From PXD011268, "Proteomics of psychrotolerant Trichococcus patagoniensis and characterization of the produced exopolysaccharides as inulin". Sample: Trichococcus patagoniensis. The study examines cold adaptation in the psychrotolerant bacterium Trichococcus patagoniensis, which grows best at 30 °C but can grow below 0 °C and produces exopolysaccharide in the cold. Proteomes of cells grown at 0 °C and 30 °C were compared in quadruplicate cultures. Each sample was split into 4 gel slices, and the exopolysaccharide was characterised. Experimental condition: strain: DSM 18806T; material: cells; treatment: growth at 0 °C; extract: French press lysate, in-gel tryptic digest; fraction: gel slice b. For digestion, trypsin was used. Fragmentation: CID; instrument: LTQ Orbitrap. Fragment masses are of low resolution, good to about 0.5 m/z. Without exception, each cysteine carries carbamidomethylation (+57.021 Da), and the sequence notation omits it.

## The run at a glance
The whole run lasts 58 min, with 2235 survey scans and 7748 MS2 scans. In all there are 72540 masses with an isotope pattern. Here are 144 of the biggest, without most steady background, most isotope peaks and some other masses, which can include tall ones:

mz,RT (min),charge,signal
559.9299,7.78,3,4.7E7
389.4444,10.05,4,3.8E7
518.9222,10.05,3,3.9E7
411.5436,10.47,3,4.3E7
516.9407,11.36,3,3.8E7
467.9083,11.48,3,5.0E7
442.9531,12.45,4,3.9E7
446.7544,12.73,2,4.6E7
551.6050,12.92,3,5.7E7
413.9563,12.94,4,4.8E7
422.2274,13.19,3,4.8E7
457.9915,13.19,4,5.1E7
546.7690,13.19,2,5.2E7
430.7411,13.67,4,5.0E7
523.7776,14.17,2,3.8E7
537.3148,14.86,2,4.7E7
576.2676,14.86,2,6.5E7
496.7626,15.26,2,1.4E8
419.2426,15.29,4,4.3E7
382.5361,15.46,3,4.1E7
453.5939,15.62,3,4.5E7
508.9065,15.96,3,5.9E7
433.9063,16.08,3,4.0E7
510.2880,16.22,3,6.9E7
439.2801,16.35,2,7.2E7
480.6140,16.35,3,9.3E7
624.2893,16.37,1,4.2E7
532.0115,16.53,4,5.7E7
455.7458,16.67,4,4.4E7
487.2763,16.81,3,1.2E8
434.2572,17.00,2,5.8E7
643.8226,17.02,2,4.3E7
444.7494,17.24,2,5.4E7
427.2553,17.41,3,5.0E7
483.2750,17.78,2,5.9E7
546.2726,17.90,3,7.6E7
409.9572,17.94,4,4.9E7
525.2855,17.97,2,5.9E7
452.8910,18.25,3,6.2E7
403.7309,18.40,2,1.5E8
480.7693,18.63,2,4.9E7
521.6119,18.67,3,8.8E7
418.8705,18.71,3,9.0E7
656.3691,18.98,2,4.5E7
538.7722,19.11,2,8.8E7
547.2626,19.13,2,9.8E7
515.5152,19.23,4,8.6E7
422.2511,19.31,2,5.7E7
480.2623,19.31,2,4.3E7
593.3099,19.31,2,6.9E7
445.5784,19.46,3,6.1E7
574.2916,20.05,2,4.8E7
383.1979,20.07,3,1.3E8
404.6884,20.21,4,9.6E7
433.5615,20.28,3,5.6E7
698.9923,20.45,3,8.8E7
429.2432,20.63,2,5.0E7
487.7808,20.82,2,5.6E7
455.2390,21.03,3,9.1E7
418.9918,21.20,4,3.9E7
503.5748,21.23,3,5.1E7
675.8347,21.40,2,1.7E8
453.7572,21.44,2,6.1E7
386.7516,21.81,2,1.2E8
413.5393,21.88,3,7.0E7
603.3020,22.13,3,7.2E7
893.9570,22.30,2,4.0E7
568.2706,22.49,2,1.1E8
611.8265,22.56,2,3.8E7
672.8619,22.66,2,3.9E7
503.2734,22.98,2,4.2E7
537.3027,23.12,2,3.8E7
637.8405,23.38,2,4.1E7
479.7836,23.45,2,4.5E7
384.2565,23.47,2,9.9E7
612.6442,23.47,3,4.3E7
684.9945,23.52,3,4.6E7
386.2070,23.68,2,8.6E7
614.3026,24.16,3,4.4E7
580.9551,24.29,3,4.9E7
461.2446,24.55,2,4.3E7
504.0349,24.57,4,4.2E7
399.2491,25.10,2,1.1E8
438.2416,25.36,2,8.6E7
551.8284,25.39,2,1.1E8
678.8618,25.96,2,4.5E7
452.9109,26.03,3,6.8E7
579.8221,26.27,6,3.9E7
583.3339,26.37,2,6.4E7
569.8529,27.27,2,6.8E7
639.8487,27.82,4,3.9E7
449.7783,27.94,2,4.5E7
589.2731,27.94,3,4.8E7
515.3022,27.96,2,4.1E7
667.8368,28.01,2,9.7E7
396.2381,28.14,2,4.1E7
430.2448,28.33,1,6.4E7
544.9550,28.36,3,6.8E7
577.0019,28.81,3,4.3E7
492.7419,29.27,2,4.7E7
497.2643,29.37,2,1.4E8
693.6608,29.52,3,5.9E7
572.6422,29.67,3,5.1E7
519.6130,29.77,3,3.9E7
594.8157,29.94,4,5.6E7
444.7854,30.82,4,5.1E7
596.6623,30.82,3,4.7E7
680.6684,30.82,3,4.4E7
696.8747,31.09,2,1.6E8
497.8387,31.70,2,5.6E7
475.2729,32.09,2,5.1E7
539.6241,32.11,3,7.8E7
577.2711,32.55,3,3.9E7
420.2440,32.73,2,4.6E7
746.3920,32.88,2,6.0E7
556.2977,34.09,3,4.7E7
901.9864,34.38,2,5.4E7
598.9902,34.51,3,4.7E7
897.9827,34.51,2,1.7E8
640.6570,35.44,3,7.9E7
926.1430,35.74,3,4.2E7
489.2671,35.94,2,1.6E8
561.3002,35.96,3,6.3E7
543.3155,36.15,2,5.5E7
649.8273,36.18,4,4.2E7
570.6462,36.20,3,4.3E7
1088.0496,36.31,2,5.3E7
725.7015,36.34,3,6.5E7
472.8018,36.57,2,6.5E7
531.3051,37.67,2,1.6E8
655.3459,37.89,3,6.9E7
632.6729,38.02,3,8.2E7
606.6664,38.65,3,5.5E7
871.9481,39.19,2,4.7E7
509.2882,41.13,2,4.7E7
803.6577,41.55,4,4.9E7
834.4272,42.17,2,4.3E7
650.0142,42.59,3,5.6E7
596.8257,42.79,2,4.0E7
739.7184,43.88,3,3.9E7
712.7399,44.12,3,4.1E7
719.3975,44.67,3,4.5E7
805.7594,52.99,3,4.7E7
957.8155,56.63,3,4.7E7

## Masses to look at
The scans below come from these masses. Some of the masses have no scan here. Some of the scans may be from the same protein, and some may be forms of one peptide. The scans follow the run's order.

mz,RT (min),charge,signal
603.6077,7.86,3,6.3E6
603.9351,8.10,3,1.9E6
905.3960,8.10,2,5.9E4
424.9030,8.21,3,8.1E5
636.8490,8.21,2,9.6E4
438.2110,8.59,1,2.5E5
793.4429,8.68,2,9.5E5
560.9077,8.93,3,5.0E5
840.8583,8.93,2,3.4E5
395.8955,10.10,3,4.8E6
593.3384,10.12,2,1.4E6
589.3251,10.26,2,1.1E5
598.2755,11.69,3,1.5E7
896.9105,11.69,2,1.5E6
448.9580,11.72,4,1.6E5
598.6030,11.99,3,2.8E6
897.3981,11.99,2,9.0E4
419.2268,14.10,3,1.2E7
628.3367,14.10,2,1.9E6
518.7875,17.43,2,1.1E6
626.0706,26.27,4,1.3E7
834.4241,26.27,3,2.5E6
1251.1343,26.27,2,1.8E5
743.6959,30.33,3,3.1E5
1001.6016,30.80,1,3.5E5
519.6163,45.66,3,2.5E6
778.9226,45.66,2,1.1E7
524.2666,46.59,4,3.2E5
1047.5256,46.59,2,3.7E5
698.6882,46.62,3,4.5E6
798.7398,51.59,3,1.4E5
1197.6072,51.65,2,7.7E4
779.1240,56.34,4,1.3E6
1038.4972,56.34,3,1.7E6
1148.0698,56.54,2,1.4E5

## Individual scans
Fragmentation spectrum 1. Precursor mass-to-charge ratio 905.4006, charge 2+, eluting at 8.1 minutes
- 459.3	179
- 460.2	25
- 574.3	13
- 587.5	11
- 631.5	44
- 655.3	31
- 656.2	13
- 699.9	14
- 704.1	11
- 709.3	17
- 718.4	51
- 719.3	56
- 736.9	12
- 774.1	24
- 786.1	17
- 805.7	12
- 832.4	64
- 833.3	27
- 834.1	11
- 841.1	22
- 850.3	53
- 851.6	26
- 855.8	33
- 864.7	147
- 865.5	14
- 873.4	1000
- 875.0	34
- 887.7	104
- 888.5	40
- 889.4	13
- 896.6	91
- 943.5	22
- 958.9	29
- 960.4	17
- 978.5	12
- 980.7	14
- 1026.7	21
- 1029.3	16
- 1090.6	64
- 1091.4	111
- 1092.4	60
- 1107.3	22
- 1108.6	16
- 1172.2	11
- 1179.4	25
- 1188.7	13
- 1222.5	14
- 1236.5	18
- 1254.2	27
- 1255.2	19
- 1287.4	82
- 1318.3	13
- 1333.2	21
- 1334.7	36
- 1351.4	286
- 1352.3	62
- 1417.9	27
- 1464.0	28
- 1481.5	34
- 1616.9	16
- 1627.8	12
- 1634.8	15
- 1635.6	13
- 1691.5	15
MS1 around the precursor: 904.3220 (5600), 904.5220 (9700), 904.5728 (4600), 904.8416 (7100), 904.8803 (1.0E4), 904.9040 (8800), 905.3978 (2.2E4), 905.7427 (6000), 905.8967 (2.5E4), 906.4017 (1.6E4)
Peaks accounted for: b_12 1351.4, y_4 459.3, y_10 1091.4, precursor-H2O²⁺ 896.6, b_12+i 1352.3, b_6 719.3, b_7 850.3, y_7 718.4, y_6 631.5, y_12 1334.7, y_13 1481.5, y_4+i 460.2, b_10 1179.4, y_9-NH3 943.5
Peptide: KAEM(ox)QDMQNSGN(deam)GQVR
Match probability: 90%
Other contenders: KAEMQDM(ox)QNSGN(deam)GQVR (prob. 5%)
Too few site-determining ions to place the modification firmly.

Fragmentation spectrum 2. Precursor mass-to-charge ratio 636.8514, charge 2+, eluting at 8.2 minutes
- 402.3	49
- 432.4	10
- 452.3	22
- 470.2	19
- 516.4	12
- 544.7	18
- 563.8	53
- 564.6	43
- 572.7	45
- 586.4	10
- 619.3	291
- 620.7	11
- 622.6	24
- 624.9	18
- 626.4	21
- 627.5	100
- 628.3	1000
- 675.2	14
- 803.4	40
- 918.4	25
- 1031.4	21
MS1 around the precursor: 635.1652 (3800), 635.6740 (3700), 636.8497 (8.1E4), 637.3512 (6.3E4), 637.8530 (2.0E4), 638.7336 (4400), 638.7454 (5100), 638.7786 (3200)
Peaks accounted for: precursor-H2O²⁺ 627.5, y_6²⁺ 402.3, y_9²⁺ 572.7, y_6 803.4, y_7 918.4, b_4-H2O 452.3, y_8 1031.4, b_4 470.2
Peptide: QILDKNEREK
Match probability: 99%
Other contenders: nothing close

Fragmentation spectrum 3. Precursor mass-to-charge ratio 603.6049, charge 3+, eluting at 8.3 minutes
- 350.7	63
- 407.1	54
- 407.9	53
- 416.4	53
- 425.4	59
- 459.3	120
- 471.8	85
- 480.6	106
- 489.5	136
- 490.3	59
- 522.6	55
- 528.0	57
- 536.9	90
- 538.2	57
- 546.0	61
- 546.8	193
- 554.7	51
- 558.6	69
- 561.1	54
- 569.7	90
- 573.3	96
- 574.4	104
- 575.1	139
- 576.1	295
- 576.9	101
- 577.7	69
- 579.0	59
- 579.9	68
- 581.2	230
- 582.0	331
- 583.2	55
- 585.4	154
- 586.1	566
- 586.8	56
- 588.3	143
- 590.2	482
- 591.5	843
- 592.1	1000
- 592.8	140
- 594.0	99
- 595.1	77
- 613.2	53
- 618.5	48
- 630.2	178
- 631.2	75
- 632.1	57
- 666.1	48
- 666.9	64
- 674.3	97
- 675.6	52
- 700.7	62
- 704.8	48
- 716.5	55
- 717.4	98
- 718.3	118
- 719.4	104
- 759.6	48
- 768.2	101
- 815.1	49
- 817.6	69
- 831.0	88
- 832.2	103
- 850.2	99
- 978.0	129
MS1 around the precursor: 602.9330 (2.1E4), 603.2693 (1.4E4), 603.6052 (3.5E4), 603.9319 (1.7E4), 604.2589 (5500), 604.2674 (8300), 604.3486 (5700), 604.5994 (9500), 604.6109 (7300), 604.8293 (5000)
Peaks accounted for: b_5-H2O 586.1, b_10²⁺ 590.2, b_10-H2O²⁺ 581.2, b_9²⁺ 546.8, y_6 630.2, b_8²⁺ 489.5, y_4 459.3, y_9²⁺ or b_8-H2O²⁺ 480.6, b_14²⁺ 768.2, b_7 850.2, y_7 717.4, y_5 573.3, y_6+i 631.2, y_6-NH3 613.2
Peptide: KAEM(ox)QDMQNSGNGQVR
Match probability: 80%
Other contenders: KAEMQDM(ox)QNSGNGQVR (prob. 20%)
Too few site-determining ions to place the modification firmly.

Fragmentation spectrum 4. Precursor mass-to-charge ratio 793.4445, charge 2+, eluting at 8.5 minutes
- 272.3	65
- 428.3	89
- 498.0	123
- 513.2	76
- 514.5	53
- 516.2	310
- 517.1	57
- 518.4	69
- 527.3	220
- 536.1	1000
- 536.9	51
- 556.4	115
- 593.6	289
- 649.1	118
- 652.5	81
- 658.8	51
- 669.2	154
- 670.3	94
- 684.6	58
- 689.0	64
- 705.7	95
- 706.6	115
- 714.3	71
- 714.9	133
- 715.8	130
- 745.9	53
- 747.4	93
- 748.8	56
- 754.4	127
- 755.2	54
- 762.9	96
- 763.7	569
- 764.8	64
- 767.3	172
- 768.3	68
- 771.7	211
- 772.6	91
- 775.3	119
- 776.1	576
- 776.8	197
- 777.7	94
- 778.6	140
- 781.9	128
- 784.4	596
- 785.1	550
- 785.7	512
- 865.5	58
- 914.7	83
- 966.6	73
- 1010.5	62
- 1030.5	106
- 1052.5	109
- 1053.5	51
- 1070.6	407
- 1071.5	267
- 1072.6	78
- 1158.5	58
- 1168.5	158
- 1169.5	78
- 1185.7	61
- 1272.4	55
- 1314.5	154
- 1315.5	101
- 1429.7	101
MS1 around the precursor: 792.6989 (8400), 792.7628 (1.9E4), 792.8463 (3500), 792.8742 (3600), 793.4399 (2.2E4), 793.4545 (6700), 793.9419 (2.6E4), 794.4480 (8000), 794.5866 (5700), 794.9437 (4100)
Peaks accounted for: y_9²⁺ 536.1, precursor-H2O²⁺ 784.4, y_9 1070.6, b_5 516.2, y_10²⁺ 593.6, y_9+i 1071.5, y_10-NH3 1168.5, b_12 1314.5, y_5 669.2, b_5-H2O 498.0, y_4 556.4, y_9-H2O 1052.5, b_10 1030.5, b_12+i 1315.5, y_3 428.3, y_10-NH3+i 1169.5, y_8-NH3 966.6, y_12²⁺ 714.3, y_2 272.3, y_10 1185.7, y_7-NH3 865.5, b_11 1158.5, b_5+i 517.1
Peptide: SANKDSTNVIKRPR
Match probability: 99%
Other contenders: nothing close

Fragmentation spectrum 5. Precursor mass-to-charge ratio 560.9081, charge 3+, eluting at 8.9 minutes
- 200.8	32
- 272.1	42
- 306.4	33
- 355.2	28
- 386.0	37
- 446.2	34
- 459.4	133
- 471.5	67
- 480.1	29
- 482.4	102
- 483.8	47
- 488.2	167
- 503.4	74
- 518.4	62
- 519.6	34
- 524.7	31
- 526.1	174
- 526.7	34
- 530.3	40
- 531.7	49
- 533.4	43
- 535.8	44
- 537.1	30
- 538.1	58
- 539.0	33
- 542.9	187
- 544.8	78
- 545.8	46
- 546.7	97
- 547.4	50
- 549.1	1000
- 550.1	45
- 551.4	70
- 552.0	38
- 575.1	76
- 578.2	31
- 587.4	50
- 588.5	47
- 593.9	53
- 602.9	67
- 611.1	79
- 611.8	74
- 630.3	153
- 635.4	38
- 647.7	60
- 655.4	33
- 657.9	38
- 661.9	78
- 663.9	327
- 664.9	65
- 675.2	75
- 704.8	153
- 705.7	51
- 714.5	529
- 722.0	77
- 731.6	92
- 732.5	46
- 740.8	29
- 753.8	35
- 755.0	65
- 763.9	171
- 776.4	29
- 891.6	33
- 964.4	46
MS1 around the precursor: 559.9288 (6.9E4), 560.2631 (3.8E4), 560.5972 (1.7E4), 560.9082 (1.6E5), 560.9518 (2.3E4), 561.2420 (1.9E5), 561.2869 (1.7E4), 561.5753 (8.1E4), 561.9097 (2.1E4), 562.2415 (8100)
Peaks accounted for: b_9²⁺ 526.1, y_6 630.3, y_4 459.4, b_8²⁺ 482.4, b_5 575.1, b_8 964.4, y_13²⁺ 740.8
Peptide: AEMQDM(ox)QNSGNGQVR
Match probability: 95%
Other contenders: nothing close

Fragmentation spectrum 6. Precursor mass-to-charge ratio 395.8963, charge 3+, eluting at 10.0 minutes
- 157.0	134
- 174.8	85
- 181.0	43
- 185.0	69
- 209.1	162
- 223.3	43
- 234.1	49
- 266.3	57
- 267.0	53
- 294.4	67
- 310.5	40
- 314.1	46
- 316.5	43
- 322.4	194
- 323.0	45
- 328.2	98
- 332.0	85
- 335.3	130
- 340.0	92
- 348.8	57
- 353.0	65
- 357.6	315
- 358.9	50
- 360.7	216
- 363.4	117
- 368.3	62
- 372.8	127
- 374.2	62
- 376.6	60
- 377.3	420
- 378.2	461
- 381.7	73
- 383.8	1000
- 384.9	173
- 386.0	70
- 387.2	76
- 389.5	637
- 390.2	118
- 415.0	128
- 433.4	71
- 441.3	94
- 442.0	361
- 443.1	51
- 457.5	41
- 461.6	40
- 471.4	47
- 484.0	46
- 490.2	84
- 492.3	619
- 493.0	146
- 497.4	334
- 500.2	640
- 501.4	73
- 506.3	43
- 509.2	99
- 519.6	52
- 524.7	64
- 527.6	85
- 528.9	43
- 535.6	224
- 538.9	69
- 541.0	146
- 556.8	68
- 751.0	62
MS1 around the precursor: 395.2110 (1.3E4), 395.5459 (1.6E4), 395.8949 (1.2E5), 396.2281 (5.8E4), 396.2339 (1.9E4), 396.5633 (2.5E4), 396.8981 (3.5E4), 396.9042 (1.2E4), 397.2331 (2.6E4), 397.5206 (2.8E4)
Peaks accounted for: y_8²⁺ 492.3, y_7²⁺ 442.0, b_9-H2O²⁺ 497.4, y_9³⁺ 357.6, y_9²⁺ 535.6, y_1-H2O 157.0, y_5²⁺ 335.3, b_9²⁺ 506.3
Peptide: DSTNVIKRPR
Match probability: 99%
Other contenders: nothing close

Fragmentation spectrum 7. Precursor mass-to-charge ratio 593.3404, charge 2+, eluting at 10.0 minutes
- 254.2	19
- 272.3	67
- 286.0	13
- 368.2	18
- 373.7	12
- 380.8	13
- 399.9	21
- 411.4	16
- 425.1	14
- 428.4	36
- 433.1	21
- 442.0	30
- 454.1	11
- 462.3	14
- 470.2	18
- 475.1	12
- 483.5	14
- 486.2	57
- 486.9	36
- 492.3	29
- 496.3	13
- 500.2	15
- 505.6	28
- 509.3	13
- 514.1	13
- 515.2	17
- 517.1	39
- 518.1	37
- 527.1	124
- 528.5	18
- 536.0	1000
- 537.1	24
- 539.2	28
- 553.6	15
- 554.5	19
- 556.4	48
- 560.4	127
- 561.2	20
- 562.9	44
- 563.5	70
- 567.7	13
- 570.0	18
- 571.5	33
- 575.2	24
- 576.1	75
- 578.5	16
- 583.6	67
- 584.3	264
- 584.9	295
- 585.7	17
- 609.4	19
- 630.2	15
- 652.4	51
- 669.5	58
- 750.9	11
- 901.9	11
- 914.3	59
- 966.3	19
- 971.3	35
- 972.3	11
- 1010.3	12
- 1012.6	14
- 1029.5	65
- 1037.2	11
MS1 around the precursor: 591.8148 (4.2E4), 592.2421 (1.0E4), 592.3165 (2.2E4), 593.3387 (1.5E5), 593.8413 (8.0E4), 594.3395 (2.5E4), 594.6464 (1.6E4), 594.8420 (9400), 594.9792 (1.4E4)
Same neutral mass as scan 6, at another charge and at about the same time. Shared peaks include that scan's y_7²⁺, y_8²⁺ and y_9²⁺.
Peaks accounted for: y_9²⁺ 536.0, precursor-H2O²⁺ 584.3, y_9-H2O²⁺ 527.1, y_2 272.3, y_5 669.5, y_5-NH3 652.4, y_4 556.4, b_5 517.1, y_3 428.4, y_7²⁺ 442.0, y_8²⁺ 492.3, y_4-NH3 539.2
Peptide: DSTNVIKRPR
Match probability: 99%
Other contenders: nothing close

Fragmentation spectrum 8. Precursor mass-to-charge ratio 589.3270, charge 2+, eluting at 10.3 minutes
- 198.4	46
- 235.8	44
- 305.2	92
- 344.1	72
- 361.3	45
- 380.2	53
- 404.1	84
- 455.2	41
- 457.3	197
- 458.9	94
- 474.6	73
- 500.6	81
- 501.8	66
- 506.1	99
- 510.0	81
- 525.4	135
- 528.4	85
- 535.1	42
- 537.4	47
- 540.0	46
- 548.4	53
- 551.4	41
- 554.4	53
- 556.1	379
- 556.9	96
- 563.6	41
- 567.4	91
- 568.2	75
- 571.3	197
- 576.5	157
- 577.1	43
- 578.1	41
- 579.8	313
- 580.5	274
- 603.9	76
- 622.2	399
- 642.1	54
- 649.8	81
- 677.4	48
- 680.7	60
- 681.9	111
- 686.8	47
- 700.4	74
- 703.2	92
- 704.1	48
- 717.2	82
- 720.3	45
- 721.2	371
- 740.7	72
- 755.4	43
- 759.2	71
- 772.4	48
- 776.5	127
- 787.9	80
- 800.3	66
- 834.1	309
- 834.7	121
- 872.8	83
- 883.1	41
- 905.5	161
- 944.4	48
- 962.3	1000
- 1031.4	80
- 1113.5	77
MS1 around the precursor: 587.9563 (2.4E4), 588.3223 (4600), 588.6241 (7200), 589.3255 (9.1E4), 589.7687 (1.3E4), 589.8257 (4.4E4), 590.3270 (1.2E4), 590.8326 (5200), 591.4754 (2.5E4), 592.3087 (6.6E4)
Peaks accounted for: y_10 962.3, y_6 622.2, b_6 556.1, y_7 721.2, y_8 834.1, b_5 457.3, y_9 905.5, b_6+i 556.9, y_3 305.2, b_11 1031.4, b_4 344.1, y_10-H2O 944.4, y_7²⁺ 361.3, y_5 535.1
Peptide: SKGALVSTETGK
Match probability: 99%
Other contenders: nothing close

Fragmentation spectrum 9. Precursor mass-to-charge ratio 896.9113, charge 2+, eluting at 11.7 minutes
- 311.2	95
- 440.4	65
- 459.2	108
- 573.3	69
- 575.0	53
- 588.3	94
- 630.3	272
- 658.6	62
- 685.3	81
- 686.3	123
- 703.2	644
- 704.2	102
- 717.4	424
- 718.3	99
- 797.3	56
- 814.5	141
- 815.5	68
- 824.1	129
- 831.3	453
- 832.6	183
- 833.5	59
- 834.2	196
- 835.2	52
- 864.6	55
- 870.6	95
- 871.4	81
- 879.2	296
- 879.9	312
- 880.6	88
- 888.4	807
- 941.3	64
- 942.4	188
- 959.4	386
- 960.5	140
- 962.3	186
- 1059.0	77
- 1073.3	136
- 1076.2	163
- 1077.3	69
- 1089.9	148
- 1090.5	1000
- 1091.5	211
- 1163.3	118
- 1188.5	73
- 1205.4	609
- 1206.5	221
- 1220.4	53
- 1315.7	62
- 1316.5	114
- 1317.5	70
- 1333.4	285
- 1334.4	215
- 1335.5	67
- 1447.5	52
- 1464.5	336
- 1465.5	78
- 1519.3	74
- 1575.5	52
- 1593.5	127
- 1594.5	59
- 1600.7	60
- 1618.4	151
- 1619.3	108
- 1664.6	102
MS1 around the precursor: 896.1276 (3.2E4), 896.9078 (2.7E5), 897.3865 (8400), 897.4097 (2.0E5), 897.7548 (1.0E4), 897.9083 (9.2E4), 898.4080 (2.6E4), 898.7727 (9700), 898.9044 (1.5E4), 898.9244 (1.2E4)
Compared with scan 5, this peptide measures about 112.11 Da heavier. Recurring here: scan 5's y_4 and y_6. Shifted by that mass, divided by the ion's charge: scan 5's b_8 to 1076.2 (b_9 here), y_13²⁺ to 797.3 (y_14²⁺ here).
Peaks accounted for: y_10 1090.5, b_6 703.2, y_11 1205.4, y_8 831.3, y_7 717.4, y_9 959.4, y_13 1464.5, y_12 1333.4, y_6 630.3, y_11+i 1206.5, y_10+i 1091.5, b_7 834.2, y_9-NH3 942.4, b_8 962.3, b_9 1076.2, y_9+i 960.5, y_14 1593.5, b_6-NH3 686.3, b_10 1163.3, b_12-H2O or y_12-NH3 1316.5, y_4 459.2, b_6+i 704.2, y_15 1664.6, y_7+i 718.3, b_5 588.3, b_6-H2O 685.3, y_13+i 1465.5, y_11-NH3 1188.5, b_9+i 1077.3, y_5 573.3, y_9-H2O 941.3, b_15-H2O 1600.7, y_14+i 1594.5, y_14²⁺ 797.3, b_11 1220.4, y_13-NH3 1447.5, b_7+i 835.2, y_14-H2O 1575.5
Peptide: KAEMQDMQNSGNGQVR
Match probability: 99%
Other contenders: nothing close

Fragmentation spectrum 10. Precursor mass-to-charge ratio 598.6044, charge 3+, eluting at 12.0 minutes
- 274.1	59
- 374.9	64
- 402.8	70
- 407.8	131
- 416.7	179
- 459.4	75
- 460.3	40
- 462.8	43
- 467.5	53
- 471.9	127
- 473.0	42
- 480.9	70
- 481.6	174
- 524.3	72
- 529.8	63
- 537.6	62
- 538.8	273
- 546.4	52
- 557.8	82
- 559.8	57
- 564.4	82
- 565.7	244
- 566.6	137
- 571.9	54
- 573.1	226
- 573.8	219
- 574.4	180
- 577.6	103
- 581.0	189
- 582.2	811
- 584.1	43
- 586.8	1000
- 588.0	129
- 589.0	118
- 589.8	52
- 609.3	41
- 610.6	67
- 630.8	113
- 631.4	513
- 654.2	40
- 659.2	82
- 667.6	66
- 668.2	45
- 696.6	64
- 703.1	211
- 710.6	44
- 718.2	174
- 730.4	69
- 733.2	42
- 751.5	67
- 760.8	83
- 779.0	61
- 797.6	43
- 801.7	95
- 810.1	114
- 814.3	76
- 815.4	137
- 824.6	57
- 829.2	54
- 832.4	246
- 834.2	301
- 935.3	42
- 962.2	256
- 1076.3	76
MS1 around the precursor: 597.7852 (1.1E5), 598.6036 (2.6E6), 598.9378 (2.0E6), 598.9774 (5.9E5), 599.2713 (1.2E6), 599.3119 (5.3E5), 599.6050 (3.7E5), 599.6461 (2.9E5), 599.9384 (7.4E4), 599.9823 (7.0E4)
Relative to scan 9, this peptide measures about 0.98 Da heavier. The peaks in common include scan 9's b_6, b_7, b_8, b_9 and y_14²⁺.
Peaks accounted for: b_10²⁺ 582.2, y_6 631.4, b_7 834.2, b_9²⁺ 538.8, b_8 962.2, y_8 832.4, b_10-H2O²⁺ 573.1, b_6 703.1, y_5 574.4, y_8²⁺ 416.7, b_8²⁺ 481.6, y_7 718.2, y_8-H2O²⁺ 407.8, b_15²⁺ 810.1, b_14²⁺ 760.8, b_9 1076.3, y_9²⁺ 480.9, b_11²⁺ 610.6, b_13²⁺ 696.6, y_2 274.1, y_10²⁺ 546.4, y_14²⁺ 797.6, y_13²⁺ 733.2
Peptide: KAEMQDMQNSGN(deam)GQVR
Match probability: 95%
Other contenders: nothing close

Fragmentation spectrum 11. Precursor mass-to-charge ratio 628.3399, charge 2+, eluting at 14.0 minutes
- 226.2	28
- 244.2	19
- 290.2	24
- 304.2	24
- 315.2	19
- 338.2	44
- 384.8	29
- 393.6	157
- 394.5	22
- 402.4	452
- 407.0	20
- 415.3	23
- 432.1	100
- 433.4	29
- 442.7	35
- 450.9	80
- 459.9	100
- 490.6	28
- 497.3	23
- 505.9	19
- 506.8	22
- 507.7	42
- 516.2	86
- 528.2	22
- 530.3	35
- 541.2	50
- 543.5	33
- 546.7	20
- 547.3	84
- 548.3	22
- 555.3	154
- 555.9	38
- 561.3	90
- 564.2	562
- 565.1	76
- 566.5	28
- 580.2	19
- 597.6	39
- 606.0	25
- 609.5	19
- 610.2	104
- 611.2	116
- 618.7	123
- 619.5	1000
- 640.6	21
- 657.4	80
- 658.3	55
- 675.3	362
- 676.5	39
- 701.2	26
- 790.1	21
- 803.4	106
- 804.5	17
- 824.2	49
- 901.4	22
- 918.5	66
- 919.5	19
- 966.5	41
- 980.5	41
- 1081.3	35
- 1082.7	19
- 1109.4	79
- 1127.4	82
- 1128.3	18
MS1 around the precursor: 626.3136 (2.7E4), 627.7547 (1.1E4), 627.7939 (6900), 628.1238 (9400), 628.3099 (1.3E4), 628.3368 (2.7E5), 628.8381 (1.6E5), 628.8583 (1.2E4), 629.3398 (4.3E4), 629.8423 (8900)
Against scan 2, the neutral mass is about 17.02 Da lighter. Shared peaks include that scan's y_6, y_6²⁺ and y_7.
Peaks accounted for: precursor-H2O²⁺ 619.5, b_5-NH3 or y_9-H2O²⁺ 564.2, y_6²⁺ 402.4, y_5 675.3, b_9²⁺ 555.3, y_6 803.4, y_3 432.1, y_7²⁺ 459.9, y_4 561.3, y_8²⁺ 516.2, y_5-H2O 657.4, b_9 1109.4, y_7 918.5, b_7 824.2, b_3 338.2, b_8 980.5, y_3-NH3 415.3, y_7-NH3 901.4, y_7+i 919.5, y_6+i 804.5
Peptide: (pyro)-QILDKNEREK
Match probability: 99%
Other contenders: nothing close

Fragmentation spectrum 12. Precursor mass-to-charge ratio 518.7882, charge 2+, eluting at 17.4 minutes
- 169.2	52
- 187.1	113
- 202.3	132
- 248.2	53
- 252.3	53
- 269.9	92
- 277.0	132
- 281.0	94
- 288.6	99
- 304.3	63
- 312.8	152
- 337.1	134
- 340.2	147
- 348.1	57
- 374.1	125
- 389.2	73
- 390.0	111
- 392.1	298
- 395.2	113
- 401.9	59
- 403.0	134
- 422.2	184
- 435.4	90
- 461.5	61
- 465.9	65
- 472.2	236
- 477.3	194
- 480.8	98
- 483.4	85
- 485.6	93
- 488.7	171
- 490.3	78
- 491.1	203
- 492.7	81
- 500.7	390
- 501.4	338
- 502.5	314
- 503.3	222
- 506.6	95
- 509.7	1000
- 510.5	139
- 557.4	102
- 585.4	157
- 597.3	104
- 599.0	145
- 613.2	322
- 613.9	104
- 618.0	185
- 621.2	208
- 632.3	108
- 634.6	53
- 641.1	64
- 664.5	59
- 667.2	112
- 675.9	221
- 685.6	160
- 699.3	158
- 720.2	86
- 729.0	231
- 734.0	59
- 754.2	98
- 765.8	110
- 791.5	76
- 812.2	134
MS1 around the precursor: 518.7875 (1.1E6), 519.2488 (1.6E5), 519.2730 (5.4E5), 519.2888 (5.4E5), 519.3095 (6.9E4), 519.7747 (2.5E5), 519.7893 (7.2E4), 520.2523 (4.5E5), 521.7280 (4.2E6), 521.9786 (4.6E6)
Peaks accounted for: none made
Peptide: none found

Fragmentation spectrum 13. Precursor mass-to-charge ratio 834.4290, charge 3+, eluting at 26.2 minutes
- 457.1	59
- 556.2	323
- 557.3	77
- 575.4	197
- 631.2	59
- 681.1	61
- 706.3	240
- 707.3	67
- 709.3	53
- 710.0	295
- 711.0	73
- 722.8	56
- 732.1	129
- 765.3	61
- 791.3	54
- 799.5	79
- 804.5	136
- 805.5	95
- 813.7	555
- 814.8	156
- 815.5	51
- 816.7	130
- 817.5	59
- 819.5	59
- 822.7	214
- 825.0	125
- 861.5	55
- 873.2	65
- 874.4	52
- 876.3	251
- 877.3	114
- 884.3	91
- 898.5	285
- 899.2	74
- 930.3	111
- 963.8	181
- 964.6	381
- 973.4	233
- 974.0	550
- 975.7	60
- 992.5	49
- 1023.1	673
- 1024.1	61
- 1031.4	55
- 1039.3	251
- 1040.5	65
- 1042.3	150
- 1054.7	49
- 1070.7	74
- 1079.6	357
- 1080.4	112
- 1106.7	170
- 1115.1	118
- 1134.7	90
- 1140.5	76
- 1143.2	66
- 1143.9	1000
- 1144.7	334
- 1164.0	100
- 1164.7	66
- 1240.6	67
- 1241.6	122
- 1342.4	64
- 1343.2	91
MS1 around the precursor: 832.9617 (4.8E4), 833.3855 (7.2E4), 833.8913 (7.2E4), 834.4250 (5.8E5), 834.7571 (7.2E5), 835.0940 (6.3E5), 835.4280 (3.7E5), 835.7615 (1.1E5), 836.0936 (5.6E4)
Relative to scan 8, this peptide measures about 1323.63 Da heavier. Recurring here: that scan's b_5, b_6 and b_11. Moved by the same mass, divided by the ion's charge: that scan's y_7²⁺ to 1023.1 (y_19²⁺ here).
Peaks accounted for: y_22²⁺ 1143.9, y_19²⁺ 1023.1, b_16²⁺ 813.7, y_20²⁺ 1079.6, b_6 556.2, b_18²⁺ 898.5, y_8 876.3, y_9 1039.3, y_6 706.3, y_18²⁺ 973.4, y_5 575.4, b_19²⁺ 963.8, b_22²⁺ 1106.7, b_21²⁺ 1042.3, b_16-H2O²⁺ 804.5, y_11 1241.6, y_21²⁺ 1115.1, y_8+i 877.3, y_17²⁺ 930.3, b_23²⁺ 1164.0, y_22-H2O²⁺ 1134.7, b_6+i 557.3, y_10 1140.5, y_6+i 707.3, b_9 873.2, y_9+i 1040.5, y_12 1342.4, y_7 819.5, b_5 457.1, b_15-H2O²⁺ 722.8, b_11 1031.4, b_20²⁺ 992.5
Peptide: SKGALVSTETGKTTTYGIMGVEDR
Match probability: 99%
Other contenders: nothing close

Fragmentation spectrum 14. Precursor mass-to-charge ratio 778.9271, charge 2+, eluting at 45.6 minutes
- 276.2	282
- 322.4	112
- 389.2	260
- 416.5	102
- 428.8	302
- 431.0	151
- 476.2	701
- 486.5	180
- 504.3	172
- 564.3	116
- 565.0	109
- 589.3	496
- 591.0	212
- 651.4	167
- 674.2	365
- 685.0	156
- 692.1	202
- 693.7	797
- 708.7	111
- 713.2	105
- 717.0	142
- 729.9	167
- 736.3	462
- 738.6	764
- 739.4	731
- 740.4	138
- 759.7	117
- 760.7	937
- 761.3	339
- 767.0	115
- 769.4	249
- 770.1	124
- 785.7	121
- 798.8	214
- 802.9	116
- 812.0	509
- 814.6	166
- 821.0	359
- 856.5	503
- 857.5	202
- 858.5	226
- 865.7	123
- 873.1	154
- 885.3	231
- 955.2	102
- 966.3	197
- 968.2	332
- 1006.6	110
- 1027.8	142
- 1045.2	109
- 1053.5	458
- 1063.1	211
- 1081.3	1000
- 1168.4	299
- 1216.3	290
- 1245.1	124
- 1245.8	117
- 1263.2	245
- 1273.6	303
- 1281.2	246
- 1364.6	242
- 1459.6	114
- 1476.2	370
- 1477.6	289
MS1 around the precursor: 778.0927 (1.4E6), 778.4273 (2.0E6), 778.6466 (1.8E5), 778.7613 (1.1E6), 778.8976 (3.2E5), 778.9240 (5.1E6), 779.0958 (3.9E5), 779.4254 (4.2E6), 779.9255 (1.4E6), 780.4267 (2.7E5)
Peaks accounted for: b_10 1081.3, y_12²⁺ 693.7, y_4 476.2, y_5 589.3, y_6 736.3, y_9 1053.5, b_7-H2O 674.2, b_8 821.0, b_9 968.2, y_11 1273.6, b_11 1168.4, y_10 1216.3, y_2 276.2, y_3 389.2, b_13-H2O 1364.6, b_6 591.0, b_7 692.1, y_8 966.3, b_5 504.3
Peptide: GLIGYSTEFLSITR
Match probability: 99%
Other contenders: nothing close

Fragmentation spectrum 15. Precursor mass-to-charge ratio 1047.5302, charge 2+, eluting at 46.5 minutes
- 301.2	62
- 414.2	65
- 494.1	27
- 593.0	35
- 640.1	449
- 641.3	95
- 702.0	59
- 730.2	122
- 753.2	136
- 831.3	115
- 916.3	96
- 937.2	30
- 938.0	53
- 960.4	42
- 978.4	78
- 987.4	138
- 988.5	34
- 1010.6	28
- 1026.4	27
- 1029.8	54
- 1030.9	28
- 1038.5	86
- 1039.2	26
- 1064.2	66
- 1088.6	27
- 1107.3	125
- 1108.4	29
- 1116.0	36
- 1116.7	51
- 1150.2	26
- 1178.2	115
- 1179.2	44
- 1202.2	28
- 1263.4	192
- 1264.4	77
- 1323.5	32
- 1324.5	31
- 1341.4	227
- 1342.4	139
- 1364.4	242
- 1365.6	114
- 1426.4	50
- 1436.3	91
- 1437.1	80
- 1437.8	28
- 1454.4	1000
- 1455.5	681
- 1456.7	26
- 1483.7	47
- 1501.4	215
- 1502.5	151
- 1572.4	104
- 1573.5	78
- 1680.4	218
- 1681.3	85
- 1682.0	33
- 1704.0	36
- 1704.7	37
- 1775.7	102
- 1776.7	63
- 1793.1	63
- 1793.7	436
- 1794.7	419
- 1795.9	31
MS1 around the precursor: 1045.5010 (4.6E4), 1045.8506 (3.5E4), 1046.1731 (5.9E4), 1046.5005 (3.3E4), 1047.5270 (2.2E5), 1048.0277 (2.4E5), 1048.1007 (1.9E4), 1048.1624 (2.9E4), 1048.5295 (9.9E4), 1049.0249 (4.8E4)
Peaks accounted for: b_13 1454.4, b_13+i 1455.5, y_6 640.1, b_16 1793.7, b_16+i 1794.7, y_12 1364.4, b_12 1341.4, b_15 1680.4, y_13 1501.4, y_11 1263.4, y_13+i 1502.5, b_12+i 1342.4, y_9 987.4, y_7 753.2, b_10 1107.3, b_7 730.2, b_8 831.3, b_11 1178.2, y_12+i 1365.6, y_14 1572.4, b_16-H2O 1775.7, y_8 916.3, y_6+i 641.3, b_13-H2O 1436.3, precursor-H2O²⁺ 1038.5, b_15+i 1681.3, b_13-H2O+i 1437.1, b_9 978.4, y_14+i 1573.5, y_11+i 1264.4, y_4 414.2, b_16-H2O+i 1776.7, a_7 702.0, a_13 1426.4, y_13-H2O 1483.7, b_11+i 1179.2, b_9-H2O 960.4, b_6 593.0, y_9+i 988.5, b_12-H2O 1323.5, b_12-H2O+i 1324.5, b_10+i 1108.4, a_11 1150.2
Peptide: GYGIMAHTFEAYLPELPGK
Match probability: 99%
Other contenders: nothing close

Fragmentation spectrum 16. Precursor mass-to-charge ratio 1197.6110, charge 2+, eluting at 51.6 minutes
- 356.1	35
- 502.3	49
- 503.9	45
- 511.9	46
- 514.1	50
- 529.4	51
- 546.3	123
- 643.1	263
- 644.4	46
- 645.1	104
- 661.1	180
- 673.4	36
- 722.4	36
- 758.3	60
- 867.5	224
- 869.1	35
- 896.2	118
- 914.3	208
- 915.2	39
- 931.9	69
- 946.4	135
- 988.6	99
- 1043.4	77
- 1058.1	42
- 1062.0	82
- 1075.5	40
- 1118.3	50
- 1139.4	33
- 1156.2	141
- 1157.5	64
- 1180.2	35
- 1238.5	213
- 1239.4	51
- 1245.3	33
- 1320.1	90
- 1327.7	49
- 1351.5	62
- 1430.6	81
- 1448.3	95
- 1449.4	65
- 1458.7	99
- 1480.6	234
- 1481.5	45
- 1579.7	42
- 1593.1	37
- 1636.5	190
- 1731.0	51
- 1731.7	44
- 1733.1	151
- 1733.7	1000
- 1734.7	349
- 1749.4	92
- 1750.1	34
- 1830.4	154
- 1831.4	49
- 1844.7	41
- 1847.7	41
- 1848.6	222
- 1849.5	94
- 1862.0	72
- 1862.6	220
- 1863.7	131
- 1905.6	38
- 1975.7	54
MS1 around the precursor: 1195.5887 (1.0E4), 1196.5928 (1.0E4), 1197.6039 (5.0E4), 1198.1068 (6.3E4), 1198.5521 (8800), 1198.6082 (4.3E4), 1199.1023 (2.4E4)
Peaks accounted for: y_16 1733.7, y_16+i 1734.7, b_6-H2O 643.1, y_13 1480.6, y_16²⁺ 867.5, b_17 1848.6, y_17 1862.6, y_11 1238.5, b_9 914.3, y_15 or b_15 1636.5, b_6 661.1, b_11 1156.2, y_9 946.4, y_17+i 1863.7, y_5 546.3, b_9-H2O 896.2, y_6 645.1, y_18²⁺ 988.6, b_13 1448.3, b_17+i 1849.5, y_19²⁺ 1062.0, b_13-H2O 1430.6, b_10 1043.4, y_17²⁺ 931.9, b_13+i 1449.4, y_12 1351.5, y_18 1975.7, y_11+i 1239.4, y_20²⁺ 1118.3, b_5-H2O 514.1, y_13+i 1481.5, b_16-H2O 1731.7, y_14 1579.7, y_17-H2O 1844.7, y_10 1075.5, b_9+i 915.2, b_18 1905.6, b_11-NH3 1139.4
Peptide: GTIFIEPGVEIYEGMIVGENAR
Match probability: 99%
Other contenders: nothing close

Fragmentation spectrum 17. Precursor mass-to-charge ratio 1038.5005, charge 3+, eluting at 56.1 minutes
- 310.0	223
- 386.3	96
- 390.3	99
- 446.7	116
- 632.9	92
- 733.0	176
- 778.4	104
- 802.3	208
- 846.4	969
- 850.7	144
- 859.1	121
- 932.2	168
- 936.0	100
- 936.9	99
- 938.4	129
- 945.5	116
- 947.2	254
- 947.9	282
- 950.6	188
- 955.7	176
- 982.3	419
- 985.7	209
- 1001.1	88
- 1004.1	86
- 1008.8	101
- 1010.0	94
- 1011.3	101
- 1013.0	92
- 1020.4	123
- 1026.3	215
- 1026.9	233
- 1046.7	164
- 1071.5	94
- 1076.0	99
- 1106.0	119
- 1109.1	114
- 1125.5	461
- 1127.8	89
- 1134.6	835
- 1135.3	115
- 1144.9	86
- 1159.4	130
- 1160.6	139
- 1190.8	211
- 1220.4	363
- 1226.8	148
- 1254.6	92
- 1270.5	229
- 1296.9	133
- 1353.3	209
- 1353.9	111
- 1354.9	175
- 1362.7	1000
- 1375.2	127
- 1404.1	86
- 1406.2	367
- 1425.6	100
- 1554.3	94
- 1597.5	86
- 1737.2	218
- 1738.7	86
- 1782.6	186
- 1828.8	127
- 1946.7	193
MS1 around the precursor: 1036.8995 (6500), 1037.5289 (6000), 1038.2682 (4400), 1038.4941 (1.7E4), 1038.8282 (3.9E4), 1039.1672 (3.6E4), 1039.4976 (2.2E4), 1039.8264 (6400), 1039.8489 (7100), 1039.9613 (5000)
Peaks accounted for: b_23²⁺ 1362.7, y_7 846.4, b_19²⁺ 1134.6, b_19-H2O²⁺ 1125.5, b_24²⁺ 1406.2, y_11 1220.4, b_15²⁺ 947.2, b_20²⁺ 1190.8, y_6 733.0, b_22-H2O²⁺ 1296.9, b_9 1159.4, b_15-H2O²⁺ 938.4, b_11 1375.2, y_8 945.5, b_18-H2O²⁺ 1076.0, y_10-H2O 1071.5, b_16²⁺ 1013.0, y_15 1738.7
Peptide: CEPFERVQIDTPEEYMGSVIETISQR
Match probability: 90%
Other contenders: nothing close

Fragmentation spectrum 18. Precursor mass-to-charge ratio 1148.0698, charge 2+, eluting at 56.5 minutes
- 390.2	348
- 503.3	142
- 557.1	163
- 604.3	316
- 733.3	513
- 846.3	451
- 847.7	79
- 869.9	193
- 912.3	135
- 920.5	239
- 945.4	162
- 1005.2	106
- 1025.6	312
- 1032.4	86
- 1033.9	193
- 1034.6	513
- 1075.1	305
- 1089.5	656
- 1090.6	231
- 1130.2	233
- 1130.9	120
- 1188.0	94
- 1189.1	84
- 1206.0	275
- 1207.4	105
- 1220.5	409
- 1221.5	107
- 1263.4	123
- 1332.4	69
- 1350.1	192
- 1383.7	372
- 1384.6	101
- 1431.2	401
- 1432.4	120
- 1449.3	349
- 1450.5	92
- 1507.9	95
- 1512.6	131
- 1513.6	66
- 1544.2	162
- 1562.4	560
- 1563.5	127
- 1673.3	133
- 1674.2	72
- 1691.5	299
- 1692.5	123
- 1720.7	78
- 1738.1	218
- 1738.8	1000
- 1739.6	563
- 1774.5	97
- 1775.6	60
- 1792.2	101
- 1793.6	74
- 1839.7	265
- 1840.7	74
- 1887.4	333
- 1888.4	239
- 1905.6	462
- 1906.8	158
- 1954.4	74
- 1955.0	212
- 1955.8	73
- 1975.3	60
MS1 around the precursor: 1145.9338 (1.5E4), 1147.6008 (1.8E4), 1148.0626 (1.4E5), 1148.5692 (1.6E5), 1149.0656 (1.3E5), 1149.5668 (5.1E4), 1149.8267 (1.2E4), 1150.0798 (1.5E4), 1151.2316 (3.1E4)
Compared with scan 17, this peptide measures about 818.35 Da lighter. Shared peaks include that scan's y_6, y_7, y_8, y_11 and y_15. Shifted by that mass: that scan's b_11 to 557.1 (b_5 here).
Peaks accounted for: y_15 1738.8, y_10 1089.5, y_15+i 1739.6, b_14 1562.4, y_6 733.3, y_18²⁺ 1034.6, b_17 1905.6, y_7 846.3, y_11 1220.5, y_12 1383.7, b_13 1449.3, y_3 390.2, y_5 604.3, b_9 1075.1, b_15 1691.5, y_16 1839.7, y_16²⁺ 920.5, y_10+i 1090.6, y_15²⁺ 869.9, b_5 557.1, y_8 945.4, b_17+i 1906.8, y_4 503.3, b_8 912.3, y_13 1512.6, b_14+i 1563.5, b_15+i 1692.5, b_11 1263.4, y_11+i 1221.5, y_12+i 1384.6, b_16-H2O 1774.5, y_9 1032.4, y_15-H2O 1720.7, y_16+i 1840.7, b_12-H2O 1332.4, y_13+i 1513.6
Peptide: VQIDTPEEYMGSVIETISQR
Match probability: 99%
Other contenders: nothing close

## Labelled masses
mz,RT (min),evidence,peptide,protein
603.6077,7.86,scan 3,KAEM(ox)QDMQNSGNGQVR (site uncertain),bipA
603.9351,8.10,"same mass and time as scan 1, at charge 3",KAEM(ox)QDMQNSGN(deam)GQVR (site uncertain),bipA
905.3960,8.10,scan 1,KAEM(ox)QDMQNSGN(deam)GQVR (site uncertain),bipA
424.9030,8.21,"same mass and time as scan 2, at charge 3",QILDKNEREK,bipA
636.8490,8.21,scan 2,QILDKNEREK,bipA
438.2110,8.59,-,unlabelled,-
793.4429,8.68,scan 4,SANKDSTNVIKRPR,bipA
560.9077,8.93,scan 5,AEMQDM(ox)QNSGNGQVR,bipA
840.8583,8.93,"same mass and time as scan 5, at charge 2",AEMQDM(ox)QNSGNGQVR,bipA
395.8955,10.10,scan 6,DSTNVIKRPR,bipA
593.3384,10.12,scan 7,DSTNVIKRPR,bipA
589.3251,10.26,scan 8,SKGALVSTETGK,bipA
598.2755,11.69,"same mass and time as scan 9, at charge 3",KAEMQDMQNSGNGQVR,bipA
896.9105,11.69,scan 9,KAEMQDMQNSGNGQVR,bipA
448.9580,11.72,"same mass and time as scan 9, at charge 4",KAEMQDMQNSGNGQVR,bipA
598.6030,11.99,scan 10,KAEMQDMQNSGN(deam)GQVR,bipA
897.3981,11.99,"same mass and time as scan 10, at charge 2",KAEMQDMQNSGN(deam)GQVR,bipA
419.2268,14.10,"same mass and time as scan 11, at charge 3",(pyro)-QILDKNEREK,bipA
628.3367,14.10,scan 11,(pyro)-QILDKNEREK,bipA
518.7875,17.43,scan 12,unlabelled,-
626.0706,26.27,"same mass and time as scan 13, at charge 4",SKGALVSTETGKTTTYGIMGVEDR,bipA
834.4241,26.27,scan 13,SKGALVSTETGKTTTYGIMGVEDR,bipA
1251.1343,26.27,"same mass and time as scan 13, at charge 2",SKGALVSTETGKTTTYGIMGVEDR,bipA
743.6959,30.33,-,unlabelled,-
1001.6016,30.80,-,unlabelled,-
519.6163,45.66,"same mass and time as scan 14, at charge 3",GLIGYSTEFLSITR,bipA
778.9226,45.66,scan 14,GLIGYSTEFLSITR,bipA
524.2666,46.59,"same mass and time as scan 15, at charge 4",GYGIMAHTFEAYLPELPGK,bipA
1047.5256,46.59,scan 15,GYGIMAHTFEAYLPELPGK,bipA
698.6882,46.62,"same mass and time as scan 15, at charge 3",GYGIMAHTFEAYLPELPGK,bipA
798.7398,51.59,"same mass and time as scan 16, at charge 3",GTIFIEPGVEIYEGMIVGENAR,bipA
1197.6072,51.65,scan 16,GTIFIEPGVEIYEGMIVGENAR,bipA
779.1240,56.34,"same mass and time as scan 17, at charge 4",CEPFERVQIDTPEEYMGSVIETISQR,bipA
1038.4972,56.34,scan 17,CEPFERVQIDTPEEYMGSVIETISQR,bipA
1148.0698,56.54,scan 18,VQIDTPEEYMGSVIETISQR,bipA

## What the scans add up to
- Scans 1, 2, 3, 4, 5, 6, 7, 8, 9, 10, 11, 13, 14, 15, 16, 17 and 18: 12 peptides of Large ribosomal subunit assembly factor BipA (bipA, A0A2T5IRC9). These scans cover residues 401-442, 451-483, 488-533, 552-565 and 594-603 of its 612 residues.